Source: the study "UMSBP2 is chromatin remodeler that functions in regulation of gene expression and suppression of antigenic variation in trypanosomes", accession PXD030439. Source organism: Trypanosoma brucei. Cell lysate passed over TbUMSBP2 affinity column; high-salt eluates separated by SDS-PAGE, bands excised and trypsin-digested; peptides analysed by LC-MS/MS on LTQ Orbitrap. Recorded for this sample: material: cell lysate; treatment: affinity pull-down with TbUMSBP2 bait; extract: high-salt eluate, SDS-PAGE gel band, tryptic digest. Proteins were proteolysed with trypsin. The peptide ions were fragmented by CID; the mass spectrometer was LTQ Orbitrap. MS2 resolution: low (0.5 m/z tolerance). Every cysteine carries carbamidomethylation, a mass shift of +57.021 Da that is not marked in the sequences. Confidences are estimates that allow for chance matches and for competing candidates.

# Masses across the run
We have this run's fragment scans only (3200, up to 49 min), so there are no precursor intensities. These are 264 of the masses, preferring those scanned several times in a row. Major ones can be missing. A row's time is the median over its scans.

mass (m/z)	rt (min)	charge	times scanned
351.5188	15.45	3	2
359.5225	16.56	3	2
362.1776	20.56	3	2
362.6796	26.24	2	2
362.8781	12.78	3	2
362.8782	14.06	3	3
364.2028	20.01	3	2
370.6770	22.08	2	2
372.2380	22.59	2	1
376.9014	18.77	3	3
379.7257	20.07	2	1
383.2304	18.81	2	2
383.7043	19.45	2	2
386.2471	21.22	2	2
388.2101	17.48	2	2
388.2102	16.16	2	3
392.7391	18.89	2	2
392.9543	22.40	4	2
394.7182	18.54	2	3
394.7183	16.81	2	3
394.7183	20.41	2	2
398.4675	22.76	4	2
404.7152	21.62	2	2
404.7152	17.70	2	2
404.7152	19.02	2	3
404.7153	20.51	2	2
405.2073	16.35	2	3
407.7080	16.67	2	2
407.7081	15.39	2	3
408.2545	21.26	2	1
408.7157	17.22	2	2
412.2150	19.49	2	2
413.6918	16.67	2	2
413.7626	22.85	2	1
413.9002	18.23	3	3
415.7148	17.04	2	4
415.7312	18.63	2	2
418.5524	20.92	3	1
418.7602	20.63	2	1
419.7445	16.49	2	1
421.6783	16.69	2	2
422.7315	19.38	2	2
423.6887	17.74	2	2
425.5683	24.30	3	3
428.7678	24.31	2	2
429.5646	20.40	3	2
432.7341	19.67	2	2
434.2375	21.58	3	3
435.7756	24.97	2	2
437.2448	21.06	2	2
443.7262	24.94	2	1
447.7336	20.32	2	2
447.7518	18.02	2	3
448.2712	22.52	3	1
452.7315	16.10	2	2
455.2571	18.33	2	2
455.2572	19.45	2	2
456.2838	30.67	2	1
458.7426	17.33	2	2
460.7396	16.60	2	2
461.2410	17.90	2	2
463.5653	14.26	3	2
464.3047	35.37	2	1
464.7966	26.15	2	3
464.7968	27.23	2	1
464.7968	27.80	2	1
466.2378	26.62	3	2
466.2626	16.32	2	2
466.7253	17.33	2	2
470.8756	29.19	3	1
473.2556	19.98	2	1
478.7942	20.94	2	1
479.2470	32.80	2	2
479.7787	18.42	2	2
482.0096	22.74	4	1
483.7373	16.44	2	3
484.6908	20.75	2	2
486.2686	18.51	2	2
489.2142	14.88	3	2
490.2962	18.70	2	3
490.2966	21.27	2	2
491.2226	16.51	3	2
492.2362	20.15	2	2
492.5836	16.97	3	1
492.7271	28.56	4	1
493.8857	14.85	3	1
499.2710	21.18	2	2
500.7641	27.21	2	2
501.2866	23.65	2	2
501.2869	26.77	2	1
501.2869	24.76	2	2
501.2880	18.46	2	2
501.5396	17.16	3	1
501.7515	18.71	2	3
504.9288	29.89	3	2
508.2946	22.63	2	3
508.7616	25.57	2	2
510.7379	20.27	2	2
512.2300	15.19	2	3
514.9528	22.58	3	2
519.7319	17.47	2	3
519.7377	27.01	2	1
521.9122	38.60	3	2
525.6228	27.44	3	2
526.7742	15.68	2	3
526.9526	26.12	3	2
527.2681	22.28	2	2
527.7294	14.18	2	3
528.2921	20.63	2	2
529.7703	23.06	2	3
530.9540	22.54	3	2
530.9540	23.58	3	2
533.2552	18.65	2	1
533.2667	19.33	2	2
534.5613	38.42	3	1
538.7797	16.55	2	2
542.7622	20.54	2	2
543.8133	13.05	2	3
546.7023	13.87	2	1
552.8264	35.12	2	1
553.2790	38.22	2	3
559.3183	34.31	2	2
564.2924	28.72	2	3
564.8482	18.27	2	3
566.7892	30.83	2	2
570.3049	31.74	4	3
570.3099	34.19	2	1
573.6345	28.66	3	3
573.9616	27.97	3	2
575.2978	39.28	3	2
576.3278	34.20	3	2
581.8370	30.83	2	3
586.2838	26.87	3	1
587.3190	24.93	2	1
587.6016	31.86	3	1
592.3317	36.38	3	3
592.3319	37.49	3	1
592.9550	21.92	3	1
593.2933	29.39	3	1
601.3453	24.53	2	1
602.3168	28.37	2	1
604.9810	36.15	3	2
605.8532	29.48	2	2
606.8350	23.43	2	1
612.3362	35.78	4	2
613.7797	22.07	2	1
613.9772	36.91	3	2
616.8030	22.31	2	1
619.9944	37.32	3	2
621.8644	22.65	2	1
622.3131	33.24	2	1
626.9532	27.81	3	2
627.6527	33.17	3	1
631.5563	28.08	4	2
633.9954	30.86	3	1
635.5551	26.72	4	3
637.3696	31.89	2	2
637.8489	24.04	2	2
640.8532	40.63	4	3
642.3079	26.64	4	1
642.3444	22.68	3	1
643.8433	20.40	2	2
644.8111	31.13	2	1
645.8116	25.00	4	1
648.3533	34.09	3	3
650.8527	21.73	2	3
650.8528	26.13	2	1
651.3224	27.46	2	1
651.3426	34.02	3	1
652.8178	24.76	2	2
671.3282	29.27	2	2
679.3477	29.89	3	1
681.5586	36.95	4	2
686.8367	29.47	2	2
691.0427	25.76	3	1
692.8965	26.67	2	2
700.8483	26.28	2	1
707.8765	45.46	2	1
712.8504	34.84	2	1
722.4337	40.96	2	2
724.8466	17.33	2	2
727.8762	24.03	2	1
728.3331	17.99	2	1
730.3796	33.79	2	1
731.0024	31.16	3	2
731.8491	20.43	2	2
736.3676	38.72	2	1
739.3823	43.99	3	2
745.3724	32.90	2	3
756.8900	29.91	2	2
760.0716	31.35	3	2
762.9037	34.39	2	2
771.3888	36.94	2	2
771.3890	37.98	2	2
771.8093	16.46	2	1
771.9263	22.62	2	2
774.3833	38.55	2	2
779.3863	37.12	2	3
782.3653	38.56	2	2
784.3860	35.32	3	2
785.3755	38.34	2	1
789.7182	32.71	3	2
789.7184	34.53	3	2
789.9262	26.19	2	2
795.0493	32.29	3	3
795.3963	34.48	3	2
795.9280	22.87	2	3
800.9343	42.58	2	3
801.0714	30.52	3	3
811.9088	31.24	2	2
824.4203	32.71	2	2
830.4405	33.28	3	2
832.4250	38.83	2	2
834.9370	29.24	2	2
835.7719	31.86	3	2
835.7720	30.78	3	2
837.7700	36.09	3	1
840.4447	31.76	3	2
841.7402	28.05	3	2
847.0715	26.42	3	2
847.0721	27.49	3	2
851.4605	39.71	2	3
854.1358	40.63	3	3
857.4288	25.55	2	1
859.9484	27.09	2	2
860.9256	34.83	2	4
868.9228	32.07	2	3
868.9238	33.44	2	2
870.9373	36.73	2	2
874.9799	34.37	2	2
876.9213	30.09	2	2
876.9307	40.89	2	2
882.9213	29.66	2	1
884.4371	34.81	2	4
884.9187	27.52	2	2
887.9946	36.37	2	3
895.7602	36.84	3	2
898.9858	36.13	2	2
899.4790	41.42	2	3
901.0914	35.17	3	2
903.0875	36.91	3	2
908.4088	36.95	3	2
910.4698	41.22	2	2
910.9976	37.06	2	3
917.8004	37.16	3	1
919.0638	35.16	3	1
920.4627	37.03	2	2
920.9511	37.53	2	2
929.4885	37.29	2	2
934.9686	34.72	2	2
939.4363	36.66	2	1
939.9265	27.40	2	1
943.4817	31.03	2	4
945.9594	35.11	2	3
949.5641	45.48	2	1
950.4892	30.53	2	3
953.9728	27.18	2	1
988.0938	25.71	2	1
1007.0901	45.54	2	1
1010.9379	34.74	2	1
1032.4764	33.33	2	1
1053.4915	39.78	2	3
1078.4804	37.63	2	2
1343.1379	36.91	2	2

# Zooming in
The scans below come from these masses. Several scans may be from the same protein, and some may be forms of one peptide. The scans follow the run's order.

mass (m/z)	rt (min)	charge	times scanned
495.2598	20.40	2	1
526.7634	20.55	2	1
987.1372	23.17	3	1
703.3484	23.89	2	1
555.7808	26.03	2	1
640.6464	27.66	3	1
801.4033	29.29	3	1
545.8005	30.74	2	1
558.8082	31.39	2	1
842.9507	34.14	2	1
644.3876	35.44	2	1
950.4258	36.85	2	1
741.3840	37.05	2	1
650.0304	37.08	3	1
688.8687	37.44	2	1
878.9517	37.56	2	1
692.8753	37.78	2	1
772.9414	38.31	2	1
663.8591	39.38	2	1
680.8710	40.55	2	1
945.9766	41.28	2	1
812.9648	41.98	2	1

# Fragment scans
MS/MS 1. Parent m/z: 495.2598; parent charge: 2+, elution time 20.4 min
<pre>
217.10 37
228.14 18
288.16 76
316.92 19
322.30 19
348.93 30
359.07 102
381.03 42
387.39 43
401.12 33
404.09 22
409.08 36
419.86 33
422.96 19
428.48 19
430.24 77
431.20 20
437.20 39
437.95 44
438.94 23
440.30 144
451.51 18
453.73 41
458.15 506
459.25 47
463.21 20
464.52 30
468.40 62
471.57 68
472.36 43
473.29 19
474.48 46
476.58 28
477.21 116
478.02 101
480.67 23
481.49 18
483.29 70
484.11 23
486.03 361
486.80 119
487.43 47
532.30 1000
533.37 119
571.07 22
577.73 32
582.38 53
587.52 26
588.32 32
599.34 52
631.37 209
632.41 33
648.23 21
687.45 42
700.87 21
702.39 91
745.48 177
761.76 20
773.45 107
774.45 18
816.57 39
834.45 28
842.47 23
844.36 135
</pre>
ID: TDAAVPLM(+15.99)R, probability 0.99
Protein: Uncharacterized protein (Tb06.26G9.1150, Q586Y7)
Fragment ions: 532.30 -> y_4, 458.15 -> b_5, 486.03 -> parent-H2O^2+, 631.37 -> y_5, 440.30 -> b_5-H2O, 533.37 -> y_4 M+1, 773.45 -> y_7, 359.07 -> b_4, 702.39 -> y_6, 430.24 -> a_5, 288.16 -> b_3, 459.25 -> b_5 M+1, 217.10 -> b_2, 632.41 -> y_5 M+1, 774.45 -> y_7 M+1

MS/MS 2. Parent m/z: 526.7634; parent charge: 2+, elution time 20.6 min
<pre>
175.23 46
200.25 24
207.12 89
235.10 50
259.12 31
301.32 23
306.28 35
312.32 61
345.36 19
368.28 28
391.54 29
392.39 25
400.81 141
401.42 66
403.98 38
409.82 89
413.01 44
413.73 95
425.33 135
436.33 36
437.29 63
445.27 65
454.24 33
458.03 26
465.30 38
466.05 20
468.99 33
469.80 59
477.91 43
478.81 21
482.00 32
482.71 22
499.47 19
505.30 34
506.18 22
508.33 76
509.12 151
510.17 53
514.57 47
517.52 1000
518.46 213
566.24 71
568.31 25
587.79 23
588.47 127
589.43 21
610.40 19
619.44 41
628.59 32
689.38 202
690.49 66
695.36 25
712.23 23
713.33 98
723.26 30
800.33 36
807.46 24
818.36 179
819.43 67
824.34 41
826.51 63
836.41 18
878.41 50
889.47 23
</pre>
ID: YAETYLHR, probability 0.99
Protein: Probable eukaryotic initiation factor 4A (Tb10.70.3290, Q38BK1)
Fragment ions: 517.52 -> parent-H2O^2+, 689.38 -> y_5, 818.36 -> y_6, 400.81 -> y_6-H2O^2+, 425.33 -> y_3, 588.47 -> y_4, 713.33 -> a_6, 207.12 -> a_2, 409.82 -> y_6^2+, 819.43 -> y_6 M+1, 690.49 -> y_5 M+1, 312.32 -> y_2, 235.10 -> b_2, 878.41 -> b_7, 175.23 -> y_1, 465.30 -> b_4, 800.33 -> y_6-H2O, 723.26 -> b_6-H2O, 889.47 -> y_7, 589.43 -> y_4 M+1, 610.40 -> b_5-H2O

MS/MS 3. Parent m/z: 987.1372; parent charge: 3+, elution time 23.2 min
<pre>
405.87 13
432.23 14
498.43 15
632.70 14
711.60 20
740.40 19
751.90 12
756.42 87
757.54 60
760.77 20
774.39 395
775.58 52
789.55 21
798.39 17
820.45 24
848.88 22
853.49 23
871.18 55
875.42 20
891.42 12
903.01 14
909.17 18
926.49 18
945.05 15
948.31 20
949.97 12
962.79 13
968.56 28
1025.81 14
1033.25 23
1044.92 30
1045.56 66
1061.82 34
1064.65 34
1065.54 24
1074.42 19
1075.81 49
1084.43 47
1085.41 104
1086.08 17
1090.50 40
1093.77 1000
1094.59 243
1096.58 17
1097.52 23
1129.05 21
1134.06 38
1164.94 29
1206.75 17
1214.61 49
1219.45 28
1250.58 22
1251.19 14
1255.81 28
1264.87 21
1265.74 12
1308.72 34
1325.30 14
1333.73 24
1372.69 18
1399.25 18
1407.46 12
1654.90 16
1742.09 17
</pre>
ID: SKEN(+0.98)GSAVPPPPTTAGTM(+15.99)EGNSEAVTGVEK, probability 0.90
Protein: UV excision repair protein RAD23 (Tb03.26J7.270, Q580M6)
Fragment ions: 1093.77 -> y_22^2+, 774.39 -> b_8, 1085.41 -> y_22-NH3^2+, 756.42 -> b_8-H2O, 775.58 -> b_8 M+1, 1090.50 -> y_11, 1134.06 -> y_23-H2O^2+, 1064.65 -> b_22^2+, 1044.92 -> y_21^2+, 1219.45 -> y_12, 968.56 -> b_10, 1333.73 -> b_28-H2O^2+, 853.49 -> b_9-H2O, 848.88 -> y_17^2+, 1250.58 -> y_26^2+, 1129.05 -> b_23^2+, 1264.87 -> b_26^2+

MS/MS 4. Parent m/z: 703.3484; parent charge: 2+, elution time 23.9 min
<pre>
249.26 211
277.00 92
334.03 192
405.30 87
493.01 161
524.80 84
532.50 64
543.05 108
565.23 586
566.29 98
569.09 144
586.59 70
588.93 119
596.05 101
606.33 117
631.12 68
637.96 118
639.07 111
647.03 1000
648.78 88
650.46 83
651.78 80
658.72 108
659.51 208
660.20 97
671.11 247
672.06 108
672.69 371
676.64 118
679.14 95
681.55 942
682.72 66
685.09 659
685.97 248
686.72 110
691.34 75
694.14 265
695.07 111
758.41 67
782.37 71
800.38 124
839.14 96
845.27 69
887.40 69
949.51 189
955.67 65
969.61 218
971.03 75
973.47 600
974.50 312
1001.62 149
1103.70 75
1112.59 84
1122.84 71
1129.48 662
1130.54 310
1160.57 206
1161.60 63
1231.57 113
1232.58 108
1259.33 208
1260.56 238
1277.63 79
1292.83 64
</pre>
ID: unidentified

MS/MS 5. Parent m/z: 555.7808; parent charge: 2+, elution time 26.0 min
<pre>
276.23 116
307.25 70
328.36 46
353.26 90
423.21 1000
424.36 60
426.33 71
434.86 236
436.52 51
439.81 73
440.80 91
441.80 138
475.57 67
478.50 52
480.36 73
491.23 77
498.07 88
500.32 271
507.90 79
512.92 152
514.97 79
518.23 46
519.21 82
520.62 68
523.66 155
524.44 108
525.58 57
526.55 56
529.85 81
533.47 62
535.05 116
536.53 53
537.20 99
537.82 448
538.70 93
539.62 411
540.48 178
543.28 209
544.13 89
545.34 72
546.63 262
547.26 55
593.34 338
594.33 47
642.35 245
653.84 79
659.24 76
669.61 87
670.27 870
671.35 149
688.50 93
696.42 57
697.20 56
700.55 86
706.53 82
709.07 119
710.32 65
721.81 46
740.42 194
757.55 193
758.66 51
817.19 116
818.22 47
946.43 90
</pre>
ID: ELQM(+15.99)GIFEK, probability 0.99
Protein: Probable eukaryotic initiation factor 4A (Tb10.70.3290, Q38BK1)
Fragment ions: 423.21 -> y_3, 670.27 -> b_6-H2O, 593.34 -> y_5, 500.32 -> b_4-H2O, 434.86 -> y_7^2+, 740.42 -> y_6, 276.23 -> y_2, 688.50 -> b_6, 353.26 -> b_3-H2O, 946.43 -> b_8-H2O, 424.36 -> y_3 M+1, 594.33 -> y_5 M+1, 518.23 -> b_4

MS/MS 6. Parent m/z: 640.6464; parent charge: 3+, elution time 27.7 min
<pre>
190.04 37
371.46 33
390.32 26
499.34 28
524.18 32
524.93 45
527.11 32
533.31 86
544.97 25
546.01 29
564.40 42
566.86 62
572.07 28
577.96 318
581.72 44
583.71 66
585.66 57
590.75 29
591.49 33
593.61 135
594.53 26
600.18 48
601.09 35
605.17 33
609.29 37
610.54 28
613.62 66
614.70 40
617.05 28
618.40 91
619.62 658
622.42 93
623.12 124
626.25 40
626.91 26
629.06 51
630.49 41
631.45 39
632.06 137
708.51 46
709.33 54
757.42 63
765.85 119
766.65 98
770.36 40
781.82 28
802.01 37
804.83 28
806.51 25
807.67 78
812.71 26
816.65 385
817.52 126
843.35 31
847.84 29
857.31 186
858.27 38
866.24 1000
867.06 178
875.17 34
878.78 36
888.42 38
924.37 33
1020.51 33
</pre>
ID: (+42.01)-M(+15.99)VTDDDWREGLKAPTK, probability 0.90
Protein: Probable eukaryotic initiation factor 4A (Tb10.70.3290, Q38BK1)
Fragment ions: 866.24 -> y_15^2+, 816.65 -> y_14^2+, 577.96 -> y_15^3+, 857.31 -> y_15-H2O^2+ or y_15-NH3^2+, 632.06 -> b_10^2+, 593.61 -> y_10^2+, 623.12 -> b_10-H2O^2+, 765.85 -> y_13^2+, 708.51 -> y_12^2+, 190.04 -> b_1, 843.35 -> y_8

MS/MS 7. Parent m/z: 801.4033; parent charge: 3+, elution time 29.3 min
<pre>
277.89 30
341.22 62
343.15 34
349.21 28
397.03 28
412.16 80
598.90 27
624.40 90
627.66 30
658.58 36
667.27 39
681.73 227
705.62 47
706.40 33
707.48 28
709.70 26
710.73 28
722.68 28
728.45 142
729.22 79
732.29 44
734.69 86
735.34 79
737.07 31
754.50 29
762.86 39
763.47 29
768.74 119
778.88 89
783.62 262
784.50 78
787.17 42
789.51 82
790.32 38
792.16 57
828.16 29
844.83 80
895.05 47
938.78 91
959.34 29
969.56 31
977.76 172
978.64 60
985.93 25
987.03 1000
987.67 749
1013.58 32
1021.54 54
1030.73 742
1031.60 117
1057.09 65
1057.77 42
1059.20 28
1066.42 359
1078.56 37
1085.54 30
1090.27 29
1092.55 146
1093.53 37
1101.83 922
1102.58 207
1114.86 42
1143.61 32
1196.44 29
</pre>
ID: VTAASPSTGYATVHAEEEAEIIR, probability 0.99
Protein: 2-oxoglutarate dehydrogenase subunit, putative (Tb11.47.0004, Q387A7)
Fragment ions: 987.03 -> y_18^2+, 1101.83 -> y_21^2+, 1030.73 -> y_19^2+, 1066.42 -> y_20^2+, 681.73 -> y_19-H2O^3+ or y_19-NH3^3+, 1092.55 -> y_21-H2O^2+, 768.74 -> y_22^3+, 938.78 -> y_17^2+, 734.69 -> y_13^2+ or y_21^3+, 412.16 -> b_5-H2O, 895.05 -> y_16^2+, 343.15 -> b_4

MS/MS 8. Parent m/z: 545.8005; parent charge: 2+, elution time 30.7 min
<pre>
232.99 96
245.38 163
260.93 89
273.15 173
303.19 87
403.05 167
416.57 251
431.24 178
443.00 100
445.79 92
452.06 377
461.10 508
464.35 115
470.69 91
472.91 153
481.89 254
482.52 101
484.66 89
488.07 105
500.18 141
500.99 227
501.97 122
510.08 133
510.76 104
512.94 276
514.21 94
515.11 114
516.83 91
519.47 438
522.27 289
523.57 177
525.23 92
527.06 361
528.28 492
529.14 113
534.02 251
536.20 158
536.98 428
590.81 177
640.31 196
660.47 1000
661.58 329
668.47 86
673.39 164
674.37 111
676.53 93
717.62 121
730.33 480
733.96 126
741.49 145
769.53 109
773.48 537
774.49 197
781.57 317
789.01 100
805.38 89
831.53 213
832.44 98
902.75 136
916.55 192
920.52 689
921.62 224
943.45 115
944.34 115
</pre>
ID: VAFIDEIQR, probability 0.98
Protein: Uncharacterized protein (Tb06.30P15.480, Q586H2)
Fragment ions: 660.47 -> y_5, 920.52 -> y_7, 773.48 -> y_6, 461.10 -> y_7^2+, 536.98 -> parent-H2O^2+, 661.58 -> y_5 M+1, 921.62 -> y_7 M+1, 774.49 -> y_6 M+1, 916.55 -> b_8, 431.24 -> b_4, 303.19 -> y_2

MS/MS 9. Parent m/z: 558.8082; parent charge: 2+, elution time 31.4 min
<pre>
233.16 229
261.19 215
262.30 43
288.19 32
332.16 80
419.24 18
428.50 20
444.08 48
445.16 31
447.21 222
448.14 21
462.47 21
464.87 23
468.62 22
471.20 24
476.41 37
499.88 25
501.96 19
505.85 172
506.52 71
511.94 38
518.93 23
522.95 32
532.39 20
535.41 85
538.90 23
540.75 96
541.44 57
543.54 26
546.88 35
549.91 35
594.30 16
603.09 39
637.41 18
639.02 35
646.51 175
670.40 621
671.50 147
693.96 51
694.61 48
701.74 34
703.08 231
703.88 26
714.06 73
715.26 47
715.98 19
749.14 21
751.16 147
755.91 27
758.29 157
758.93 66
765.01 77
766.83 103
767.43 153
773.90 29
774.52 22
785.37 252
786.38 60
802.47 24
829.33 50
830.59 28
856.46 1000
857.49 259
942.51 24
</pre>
ID: FLADPEGVLR, probability 0.99
Protein: UV excision repair protein RAD23 (Tb03.26J7.270, Q580M6)
Fragment ions: 856.46 -> y_8, 670.40 -> y_6, 857.49 -> y_8 M+1, 785.37 -> y_7, 233.16 -> a_2, 447.21 -> b_4, 261.19 -> b_2, 767.43 -> y_7-H2O, 671.50 -> y_6 M+1, 332.16 -> b_3, 786.38 -> y_7 M+1, 829.33 -> b_8, 288.19 -> y_2, 942.51 -> b_9, 448.14 -> b_4 M+1, 419.24 -> a_4

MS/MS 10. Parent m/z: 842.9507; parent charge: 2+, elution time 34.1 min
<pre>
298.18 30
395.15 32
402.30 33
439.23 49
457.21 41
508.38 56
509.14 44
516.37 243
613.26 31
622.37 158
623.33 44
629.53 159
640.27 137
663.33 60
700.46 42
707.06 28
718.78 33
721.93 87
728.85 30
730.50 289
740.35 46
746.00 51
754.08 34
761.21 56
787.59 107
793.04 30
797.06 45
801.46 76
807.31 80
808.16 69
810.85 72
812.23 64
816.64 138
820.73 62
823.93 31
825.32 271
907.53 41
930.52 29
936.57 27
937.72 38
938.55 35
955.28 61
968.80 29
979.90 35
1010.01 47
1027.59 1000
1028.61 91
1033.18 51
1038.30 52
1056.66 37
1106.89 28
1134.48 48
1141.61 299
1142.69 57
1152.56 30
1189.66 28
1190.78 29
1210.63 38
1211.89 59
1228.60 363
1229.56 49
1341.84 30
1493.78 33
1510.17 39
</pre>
ID: ELTISNPEATLNNLR, probability 0.99
Protein: UV excision repair protein RAD23 (Tb03.26J7.270, Q580M6)
Fragment ions: 1027.59 -> y_9, 1228.60 -> y_11, 1141.61 -> y_10, 730.50 -> y_6, 516.37 -> y_4, 629.53 -> y_5, 640.27 -> b_6-H2O, 1028.61 -> y_9 M+1, 721.93 -> y_13^2+, 801.46 -> y_7, 1142.69 -> y_10 M+1, 1229.56 -> y_11 M+1, 439.23 -> b_4-H2O, 457.21 -> b_4, 1210.63 -> y_11-H2O, 1056.66 -> b_10, 1493.78 -> b_14-NH3, 402.30 -> y_3, 1152.56 -> b_11-NH3, 1341.84 -> y_12, 930.52 -> y_8

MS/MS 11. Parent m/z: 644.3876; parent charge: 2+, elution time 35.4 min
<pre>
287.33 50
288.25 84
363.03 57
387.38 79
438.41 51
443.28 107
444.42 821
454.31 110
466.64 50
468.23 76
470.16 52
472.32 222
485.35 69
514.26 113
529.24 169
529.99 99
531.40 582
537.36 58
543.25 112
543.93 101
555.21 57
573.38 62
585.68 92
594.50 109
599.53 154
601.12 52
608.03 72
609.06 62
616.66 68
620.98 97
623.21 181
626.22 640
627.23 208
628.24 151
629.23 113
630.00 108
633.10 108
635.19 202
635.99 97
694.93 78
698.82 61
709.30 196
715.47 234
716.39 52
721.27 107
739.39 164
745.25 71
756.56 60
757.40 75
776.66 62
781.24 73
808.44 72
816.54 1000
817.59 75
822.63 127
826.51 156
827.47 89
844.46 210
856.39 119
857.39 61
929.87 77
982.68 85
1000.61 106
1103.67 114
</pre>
ID: IASSITALSGVLR, probability 0.99
Protein: Uncharacterized protein (Tb06.30P15.480, Q586H2)
Fragment ions: 816.54 -> y_8, 444.42 -> y_4, 531.40 -> y_5, 715.47 -> y_7, 472.32 -> b_5, 844.46 -> b_9, 739.39 -> b_8-H2O, 826.51 -> b_9-H2O, 1103.67 -> y_11, 514.26 -> y_5-NH3, 454.31 -> b_5-H2O, 1000.61 -> b_11, 827.47 -> b_9-H2O M+1, 982.68 -> b_11-H2O, 288.25 -> y_2, 387.38 -> y_3, 757.40 -> b_8, 817.59 -> y_8 M+1, 573.38 -> b_6, 716.39 -> y_7 M+1

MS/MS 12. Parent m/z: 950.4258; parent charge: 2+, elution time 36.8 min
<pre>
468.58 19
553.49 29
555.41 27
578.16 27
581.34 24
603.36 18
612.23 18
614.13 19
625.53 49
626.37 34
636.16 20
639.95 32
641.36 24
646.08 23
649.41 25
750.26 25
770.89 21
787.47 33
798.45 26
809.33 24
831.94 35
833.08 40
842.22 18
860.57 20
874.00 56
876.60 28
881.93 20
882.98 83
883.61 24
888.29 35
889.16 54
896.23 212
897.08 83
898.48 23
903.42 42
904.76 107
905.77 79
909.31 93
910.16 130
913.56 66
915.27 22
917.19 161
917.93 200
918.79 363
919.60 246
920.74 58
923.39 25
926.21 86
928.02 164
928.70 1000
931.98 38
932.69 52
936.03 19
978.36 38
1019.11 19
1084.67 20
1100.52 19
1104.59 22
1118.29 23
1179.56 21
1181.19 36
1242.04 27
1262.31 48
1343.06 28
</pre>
ID: no confident match

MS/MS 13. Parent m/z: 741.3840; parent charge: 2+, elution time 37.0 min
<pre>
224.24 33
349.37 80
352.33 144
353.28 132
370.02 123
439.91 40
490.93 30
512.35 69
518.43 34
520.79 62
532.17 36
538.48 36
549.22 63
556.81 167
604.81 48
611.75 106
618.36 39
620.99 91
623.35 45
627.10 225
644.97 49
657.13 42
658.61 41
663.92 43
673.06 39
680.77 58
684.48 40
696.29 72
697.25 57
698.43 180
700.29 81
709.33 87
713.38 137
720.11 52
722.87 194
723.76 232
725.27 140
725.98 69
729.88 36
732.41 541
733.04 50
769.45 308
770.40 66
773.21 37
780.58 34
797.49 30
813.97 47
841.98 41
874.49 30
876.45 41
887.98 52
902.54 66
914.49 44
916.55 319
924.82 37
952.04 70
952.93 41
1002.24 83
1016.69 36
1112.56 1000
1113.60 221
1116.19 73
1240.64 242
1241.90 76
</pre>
ID: QLQPVFAWYSSR, probability 0.99
Protein: Uncharacterized protein (Tb06.26G9.1150, Q586Y7)
Fragment ions: 1112.56 -> y_9, 732.41 -> parent-H2O^2+, 916.55 -> y_7, 769.45 -> y_6, 1240.64 -> y_10, 1113.60 -> y_9 M+1, 698.43 -> y_5, 556.81 -> y_9^2+, 352.33 -> b_3-H2O, 713.38 -> b_6, 370.02 -> b_3, 620.99 -> y_10^2+, 349.37 -> y_3, 696.29 -> b_6-NH3, 512.35 -> y_4, 770.40 -> y_6 M+1, 549.22 -> b_5-NH3, 538.48 -> a_5, 224.24 -> b_2-H2O

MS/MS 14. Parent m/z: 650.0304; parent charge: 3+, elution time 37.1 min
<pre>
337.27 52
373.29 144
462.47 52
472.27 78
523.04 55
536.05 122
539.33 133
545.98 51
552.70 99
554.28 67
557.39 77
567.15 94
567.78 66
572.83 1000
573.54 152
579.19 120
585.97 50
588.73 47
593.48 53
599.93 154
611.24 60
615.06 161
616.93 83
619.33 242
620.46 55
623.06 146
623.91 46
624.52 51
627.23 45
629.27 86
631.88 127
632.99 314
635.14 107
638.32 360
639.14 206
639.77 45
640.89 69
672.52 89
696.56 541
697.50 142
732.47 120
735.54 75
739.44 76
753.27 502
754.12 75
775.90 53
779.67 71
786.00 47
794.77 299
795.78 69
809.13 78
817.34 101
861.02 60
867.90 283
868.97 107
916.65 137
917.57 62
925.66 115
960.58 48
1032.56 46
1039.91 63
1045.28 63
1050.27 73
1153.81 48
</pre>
ID: VDTQLPHIQALLM(+15.99)VPTR, probability 0.99
Protein: Probable eukaryotic initiation factor 4A (Tb10.70.3290, Q38BK1)
Fragment ions: 572.83 -> y_15-H2O^3+, 696.56 -> y_12^2+, 753.27 -> y_13^2+, 867.90 -> y_15^2+, 619.33 -> y_5, 599.93 -> b_11-H2O^2+, 373.29 -> y_3, 916.65 -> y_8, 539.33 -> b_5-H2O or y_14-H2O^3+, 732.47 -> y_6, 817.34 -> y_14^2+, 552.70 -> b_10^2+, 472.27 -> y_4, 557.39 -> b_5, 917.57 -> y_8 M+1, 620.46 -> y_5 M+1, 523.04 -> y_9^2+, 1032.56 -> b_9

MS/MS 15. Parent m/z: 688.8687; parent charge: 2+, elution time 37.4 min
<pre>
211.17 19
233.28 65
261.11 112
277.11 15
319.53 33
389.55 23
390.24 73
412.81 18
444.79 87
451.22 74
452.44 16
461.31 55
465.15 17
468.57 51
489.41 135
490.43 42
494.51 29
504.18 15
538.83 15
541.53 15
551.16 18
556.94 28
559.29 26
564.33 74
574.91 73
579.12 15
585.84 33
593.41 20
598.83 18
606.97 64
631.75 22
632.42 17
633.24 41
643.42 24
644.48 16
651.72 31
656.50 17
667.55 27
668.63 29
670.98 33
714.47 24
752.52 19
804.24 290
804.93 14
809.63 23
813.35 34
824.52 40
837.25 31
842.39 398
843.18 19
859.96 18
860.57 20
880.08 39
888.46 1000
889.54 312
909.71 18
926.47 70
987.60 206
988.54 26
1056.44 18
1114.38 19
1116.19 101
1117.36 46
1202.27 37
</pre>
ID: LFEVPNLIEM(+15.99)R, probability 0.99
Protein: UV excision repair protein RAD23 (Tb03.26J7.270, Q580M6)
Fragment ions: 888.46 -> y_7, 889.54 -> y_7 M+1, 987.60 -> y_8, 489.41 -> b_4, 261.11 -> b_2, 444.79 -> y_7^2+, 451.22 -> y_3, 564.33 -> y_4, 390.24 -> b_3, 926.47 -> b_8, 233.28 -> a_2, 461.31 -> a_4, 490.43 -> b_4 M+1, 813.35 -> b_7, 494.51 -> y_8^2+, 988.54 -> y_8 M+1

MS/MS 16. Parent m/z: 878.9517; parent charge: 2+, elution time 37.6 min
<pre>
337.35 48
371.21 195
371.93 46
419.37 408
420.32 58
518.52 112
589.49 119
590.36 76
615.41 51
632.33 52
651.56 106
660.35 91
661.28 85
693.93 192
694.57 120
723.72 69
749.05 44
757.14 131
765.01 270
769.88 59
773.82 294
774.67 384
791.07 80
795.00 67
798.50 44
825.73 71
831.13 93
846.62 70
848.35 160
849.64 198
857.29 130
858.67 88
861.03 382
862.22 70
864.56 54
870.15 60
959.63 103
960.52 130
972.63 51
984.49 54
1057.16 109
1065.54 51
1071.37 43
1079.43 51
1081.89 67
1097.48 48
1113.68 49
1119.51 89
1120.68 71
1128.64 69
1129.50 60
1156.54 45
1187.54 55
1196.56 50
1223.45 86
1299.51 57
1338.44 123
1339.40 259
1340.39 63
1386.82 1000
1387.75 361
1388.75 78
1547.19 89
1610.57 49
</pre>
ID: PICPGLCGELAAVPFR, probability 0.99
Protein: Uncharacterized protein (Tb06.26G9.1150, Q586Y7)
Fragment ions: 1386.82 -> y_13, 419.37 -> y_3, 1387.75 -> y_13 M+1, 773.82 -> y_7 or y_14^2+, 765.01 -> y_14-H2O^2+, 371.21 -> b_3, 693.93 -> y_13^2+, 589.49 -> y_5, 518.52 -> y_4, 959.63 -> y_9, 660.35 -> y_6, 1119.51 -> y_10, 1120.68 -> y_10 M+1, 870.15 -> parent-H2O^2+, 420.32 -> y_3 M+1, 984.49 -> b_9, 1097.48 -> b_10, 798.50 -> b_7

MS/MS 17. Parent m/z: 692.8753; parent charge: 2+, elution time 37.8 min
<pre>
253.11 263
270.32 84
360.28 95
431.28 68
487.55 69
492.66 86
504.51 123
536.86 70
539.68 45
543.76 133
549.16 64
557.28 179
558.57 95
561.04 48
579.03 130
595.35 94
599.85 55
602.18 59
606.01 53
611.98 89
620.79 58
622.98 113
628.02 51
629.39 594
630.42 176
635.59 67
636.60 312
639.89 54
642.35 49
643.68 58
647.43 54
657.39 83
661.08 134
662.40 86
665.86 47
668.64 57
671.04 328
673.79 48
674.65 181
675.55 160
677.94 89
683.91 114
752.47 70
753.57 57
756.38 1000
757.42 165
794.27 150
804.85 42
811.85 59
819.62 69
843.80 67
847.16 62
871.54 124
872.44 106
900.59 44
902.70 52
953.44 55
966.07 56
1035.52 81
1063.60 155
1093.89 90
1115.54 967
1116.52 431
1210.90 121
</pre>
ID: LRPFDVTAYFR, probability 0.99
Protein: Uncharacterized protein (Tb06.26G9.1150, Q586Y7)
Fragment ions: 756.38 -> y_6, 1115.54 -> y_9, 629.39 -> b_5, 1116.52 -> y_9 M+1, 636.60 -> y_10^2+, 253.11 -> b_2-NH3, 630.42 -> b_5 M+1, 757.42 -> y_6 M+1, 1063.60 -> b_9, 871.54 -> y_7, 1210.90 -> b_10, 683.91 -> parent-H2O^2+, 558.57 -> y_9^2+, 270.32 -> b_2, 657.39 -> y_5, 900.59 -> b_8

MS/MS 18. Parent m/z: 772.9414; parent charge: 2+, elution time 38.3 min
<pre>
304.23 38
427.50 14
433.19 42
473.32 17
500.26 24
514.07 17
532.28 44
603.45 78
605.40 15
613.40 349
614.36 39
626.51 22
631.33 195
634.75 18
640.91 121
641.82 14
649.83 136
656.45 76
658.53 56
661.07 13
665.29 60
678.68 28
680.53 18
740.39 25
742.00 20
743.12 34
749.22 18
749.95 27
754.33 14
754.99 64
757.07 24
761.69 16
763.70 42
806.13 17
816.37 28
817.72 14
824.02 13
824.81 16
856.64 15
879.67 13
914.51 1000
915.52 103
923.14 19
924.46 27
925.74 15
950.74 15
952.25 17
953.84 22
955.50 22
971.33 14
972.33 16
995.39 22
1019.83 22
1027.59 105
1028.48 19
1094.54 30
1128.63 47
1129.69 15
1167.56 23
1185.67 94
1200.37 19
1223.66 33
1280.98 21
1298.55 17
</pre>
ID: VFLGTLPTLAVEER, probability 0.99
Protein: Uncharacterized protein (Tb06.26G9.1150, Q586Y7)
Fragment ions: 914.51 -> y_8, 613.40 -> b_6-H2O, 631.33 -> b_6, 649.83 -> y_12^2+, 640.91 -> y_12-H2O^2+, 1027.59 -> y_9, 915.52 -> y_8 M+1, 1185.67 -> y_11, 1128.63 -> y_10, 532.28 -> y_4, 433.19 -> y_3, 304.23 -> y_2, 1223.66 -> b_12-H2O, 500.26 -> b_5-H2O, 1167.56 -> y_11-H2O, 1028.48 -> y_9 M+1, 1129.69 -> y_10 M+1

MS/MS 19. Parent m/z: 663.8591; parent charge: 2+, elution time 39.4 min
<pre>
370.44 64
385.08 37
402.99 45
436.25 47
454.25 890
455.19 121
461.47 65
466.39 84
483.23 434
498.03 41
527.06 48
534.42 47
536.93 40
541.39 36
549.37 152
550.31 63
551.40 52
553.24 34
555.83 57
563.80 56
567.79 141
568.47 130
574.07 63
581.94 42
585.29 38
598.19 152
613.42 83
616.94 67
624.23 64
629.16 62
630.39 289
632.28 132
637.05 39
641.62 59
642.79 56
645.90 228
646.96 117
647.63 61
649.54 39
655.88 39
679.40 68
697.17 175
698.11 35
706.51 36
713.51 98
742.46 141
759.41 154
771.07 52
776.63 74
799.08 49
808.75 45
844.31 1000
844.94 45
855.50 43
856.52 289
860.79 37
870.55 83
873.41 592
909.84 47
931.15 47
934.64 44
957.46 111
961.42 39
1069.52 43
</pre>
ID: AANLLFENPPQL, probability 0.90
Protein: UV excision repair protein RAD23 (Tb03.26J7.270, Q580M6)
Fragment ions: 844.31 -> y_7, 454.25 -> y_4, 873.41 -> b_8, 483.23 -> b_5, 630.39 -> b_6, 759.41 -> b_7, 568.47 -> y_5, 455.19 -> y_4 M+1, 957.46 -> y_8, 679.40 -> y_6-H2O, 436.25 -> y_4-H2O, 855.50 -> b_8-H2O

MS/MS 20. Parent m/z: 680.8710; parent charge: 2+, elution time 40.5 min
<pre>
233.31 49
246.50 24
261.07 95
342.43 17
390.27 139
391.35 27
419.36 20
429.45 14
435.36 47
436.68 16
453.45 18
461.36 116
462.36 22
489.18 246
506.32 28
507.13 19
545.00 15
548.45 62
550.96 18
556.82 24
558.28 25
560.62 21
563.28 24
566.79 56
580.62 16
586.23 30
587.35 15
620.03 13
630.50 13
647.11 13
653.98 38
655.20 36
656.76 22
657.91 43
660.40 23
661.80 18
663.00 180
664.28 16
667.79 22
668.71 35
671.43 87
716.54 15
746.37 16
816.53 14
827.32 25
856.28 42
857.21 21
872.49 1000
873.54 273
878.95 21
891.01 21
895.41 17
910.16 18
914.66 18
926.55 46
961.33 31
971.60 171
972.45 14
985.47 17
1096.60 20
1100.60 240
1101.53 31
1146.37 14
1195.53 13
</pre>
Against scan 15, this peptide measures about 16.00 Da lighter. The peaks in common include that scan's b_2, b_3, b_4 and b_8. Shifted by that mass: that scan's y_3 to 435.36, y_4 to 548.45, y_7 to 872.49, y_8 to 971.60.
ID: LFEVPNLIEMR, probability 0.99
Protein: UV excision repair protein RAD23 (Tb03.26J7.270, Q580M6)
Fragment ions: 872.49 -> y_7, 873.54 -> y_7 M+1, 489.18 -> b_4, 1100.60 -> y_9, 971.60 -> y_8, 390.27 -> b_3, 461.36 -> a_4, 261.07 -> b_2, 548.45 -> y_4, 233.31 -> a_2, 435.36 -> y_3, 926.55 -> b_8, 1101.53 -> y_9 M+1, 586.23 -> b_5, 391.35 -> b_3 M+1, 558.28 -> a_5, 587.35 -> b_5 M+1, 972.45 -> y_8 M+1

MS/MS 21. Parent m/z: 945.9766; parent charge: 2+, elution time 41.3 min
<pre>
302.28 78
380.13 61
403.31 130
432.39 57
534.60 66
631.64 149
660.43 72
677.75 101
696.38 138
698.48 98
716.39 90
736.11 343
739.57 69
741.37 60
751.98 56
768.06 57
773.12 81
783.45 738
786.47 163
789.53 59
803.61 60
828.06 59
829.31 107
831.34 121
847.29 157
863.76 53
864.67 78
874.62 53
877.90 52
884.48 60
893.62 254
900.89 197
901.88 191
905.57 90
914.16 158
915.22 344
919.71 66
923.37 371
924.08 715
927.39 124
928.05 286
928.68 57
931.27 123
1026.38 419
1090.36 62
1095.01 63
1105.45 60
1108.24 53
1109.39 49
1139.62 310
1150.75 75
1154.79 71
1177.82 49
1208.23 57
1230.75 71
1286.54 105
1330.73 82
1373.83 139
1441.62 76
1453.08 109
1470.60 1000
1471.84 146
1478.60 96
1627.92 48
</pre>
ID: FATTPSFLSGVSTYWAR, probability 0.99
Protein: Uncharacterized protein (Tb06.26G9.1150, Q586Y7)
Fragment ions: 1470.60 -> y_13, 783.45 -> y_6, 1026.38 -> y_9, 736.11 -> y_13^2+, 1139.62 -> y_10, 786.47 -> y_14^2+, 847.29 -> b_8-H2O, 1373.83 -> y_12, 696.38 -> y_5, 403.31 -> b_4-H2O, 1286.54 -> y_11, 302.28 -> b_3-H2O, 1441.62 -> b_14-H2O, 828.06 -> y_15-H2O^2+, 432.39 -> y_3, 1627.92 -> b_15-H2O

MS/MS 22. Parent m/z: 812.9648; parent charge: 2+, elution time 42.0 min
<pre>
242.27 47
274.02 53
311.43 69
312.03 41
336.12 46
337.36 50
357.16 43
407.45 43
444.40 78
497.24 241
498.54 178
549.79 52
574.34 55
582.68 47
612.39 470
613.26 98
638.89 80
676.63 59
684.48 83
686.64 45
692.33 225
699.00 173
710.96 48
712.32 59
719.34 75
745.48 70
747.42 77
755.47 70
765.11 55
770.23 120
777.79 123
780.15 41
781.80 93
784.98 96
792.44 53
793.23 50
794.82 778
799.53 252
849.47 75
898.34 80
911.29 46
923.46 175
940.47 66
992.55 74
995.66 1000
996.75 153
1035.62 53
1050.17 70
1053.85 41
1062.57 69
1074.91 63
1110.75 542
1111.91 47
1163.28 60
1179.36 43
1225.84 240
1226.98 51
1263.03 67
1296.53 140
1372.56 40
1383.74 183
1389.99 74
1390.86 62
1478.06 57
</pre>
ID: QISADDPVLLELIAK, probability 0.99
Protein: UV excision repair protein RAD23 (Tb03.26J7.270, Q580M6)
Fragment ions: 995.66 -> y_9, 1110.75 -> y_10, 612.39 -> b_6-H2O, 799.53 -> y_7, 497.24 -> b_5-H2O, 1225.84 -> y_11, 692.33 -> y_13^2+, 1383.74 -> y_13, 498.54 -> y_9^2+, 996.75 -> y_9 M+1, 1296.53 -> y_12, 898.34 -> y_8, 444.40 -> y_4, 1035.62 -> b_10-NH3, 1226.98 -> y_11 M+1, 242.27 -> b_2, 1111.91 -> y_10 M+1, 686.64 -> y_6, 312.03 -> b_3-NH3

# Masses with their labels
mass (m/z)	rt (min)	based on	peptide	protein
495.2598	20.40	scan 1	TDAAVPLM(+15.99)R	Uncharacterized protein (Q586Y7)
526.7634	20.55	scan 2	YAETYLHR	Probable eukaryotic initiation factor 4A (Q38BK1)
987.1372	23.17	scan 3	SKEN(+0.98)GSAVPPPPTTAGTM(+15.99)EGNSEAVTGVEK	Tb03.26J7.270
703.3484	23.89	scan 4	unlabelled	-
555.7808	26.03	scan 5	ELQM(+15.99)GIFEK	Probable eukaryotic initiation factor 4A (Q38BK1)
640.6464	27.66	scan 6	(+42.01)-M(+15.99)VTDDDWREGLKAPTK	Probable eukaryotic initiation factor 4A (Q38BK1)
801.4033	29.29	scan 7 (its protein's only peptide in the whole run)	VTAASPSTGYATVHAEEEAEIIR	2-oxoglutarate dehydrogenase subunit, putative (Q387A7) (rests on one peptide)
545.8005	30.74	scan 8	VAFIDEIQR	Tb06.30P15.480
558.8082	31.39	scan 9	FLADPEGVLR	Tb03.26J7.270
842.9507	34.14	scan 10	ELTISNPEATLNNLR	Tb03.26J7.270
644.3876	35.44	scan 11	IASSITALSGVLR	Tb06.30P15.480
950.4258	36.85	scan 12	unlabelled	-
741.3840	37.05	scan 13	QLQPVFAWYSSR	Uncharacterized protein (Q586Y7)
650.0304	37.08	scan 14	VDTQLPHIQALLM(+15.99)VPTR	Probable eukaryotic initiation factor 4A (Q38BK1)
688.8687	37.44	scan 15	LFEVPNLIEM(+15.99)R	Tb03.26J7.270
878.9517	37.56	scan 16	PICPGLCGELAAVPFR	Uncharacterized protein (Q586Y7)
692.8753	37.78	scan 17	LRPFDVTAYFR	Uncharacterized protein (Q586Y7)
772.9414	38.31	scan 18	VFLGTLPTLAVEER	Uncharacterized protein (Q586Y7)
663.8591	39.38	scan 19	AANLLFENPPQL	Tb03.26J7.270
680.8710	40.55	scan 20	LFEVPNLIEMR	Tb03.26J7.270
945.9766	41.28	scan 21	FATTPSFLSGVSTYWAR	Uncharacterized protein (Q586Y7)
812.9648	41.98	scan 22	QISADDPVLLELIAK	Tb03.26J7.270

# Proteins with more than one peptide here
- Scans 1, 13, 16, 17, 18 and 21: 6 peptides of Uncharacterized protein (Tb06.26G9.1150, Q586Y7). These scans cover residues 2-31, 35-46, 230-240, 267-283 and 334-342 of its 444 residues.
- Scans 2, 5, 6 and 14: 4 peptides of Probable eukaryotic initiation factor 4A (Tb10.70.3290, Q38BK1). These scans cover residues 1-16, 41-49, 93-109 and 349-356 of its 406 residues.
- Scans 3, 9, 10, 15, 19, 20 and 22: 6 peptides of UV excision repair protein RAD23 (Tb03.26J7.270, Q580M6). These scans cover residues 18-32, 91-120, 160-170, 173-197 and 310-321 of its 321 residues.
- Scans 8 and 11: 2 peptides of Uncharacterized protein (Tb06.30P15.480, Q586H2). These scans cover residues 114-126 and 316-324 of its 394 residues.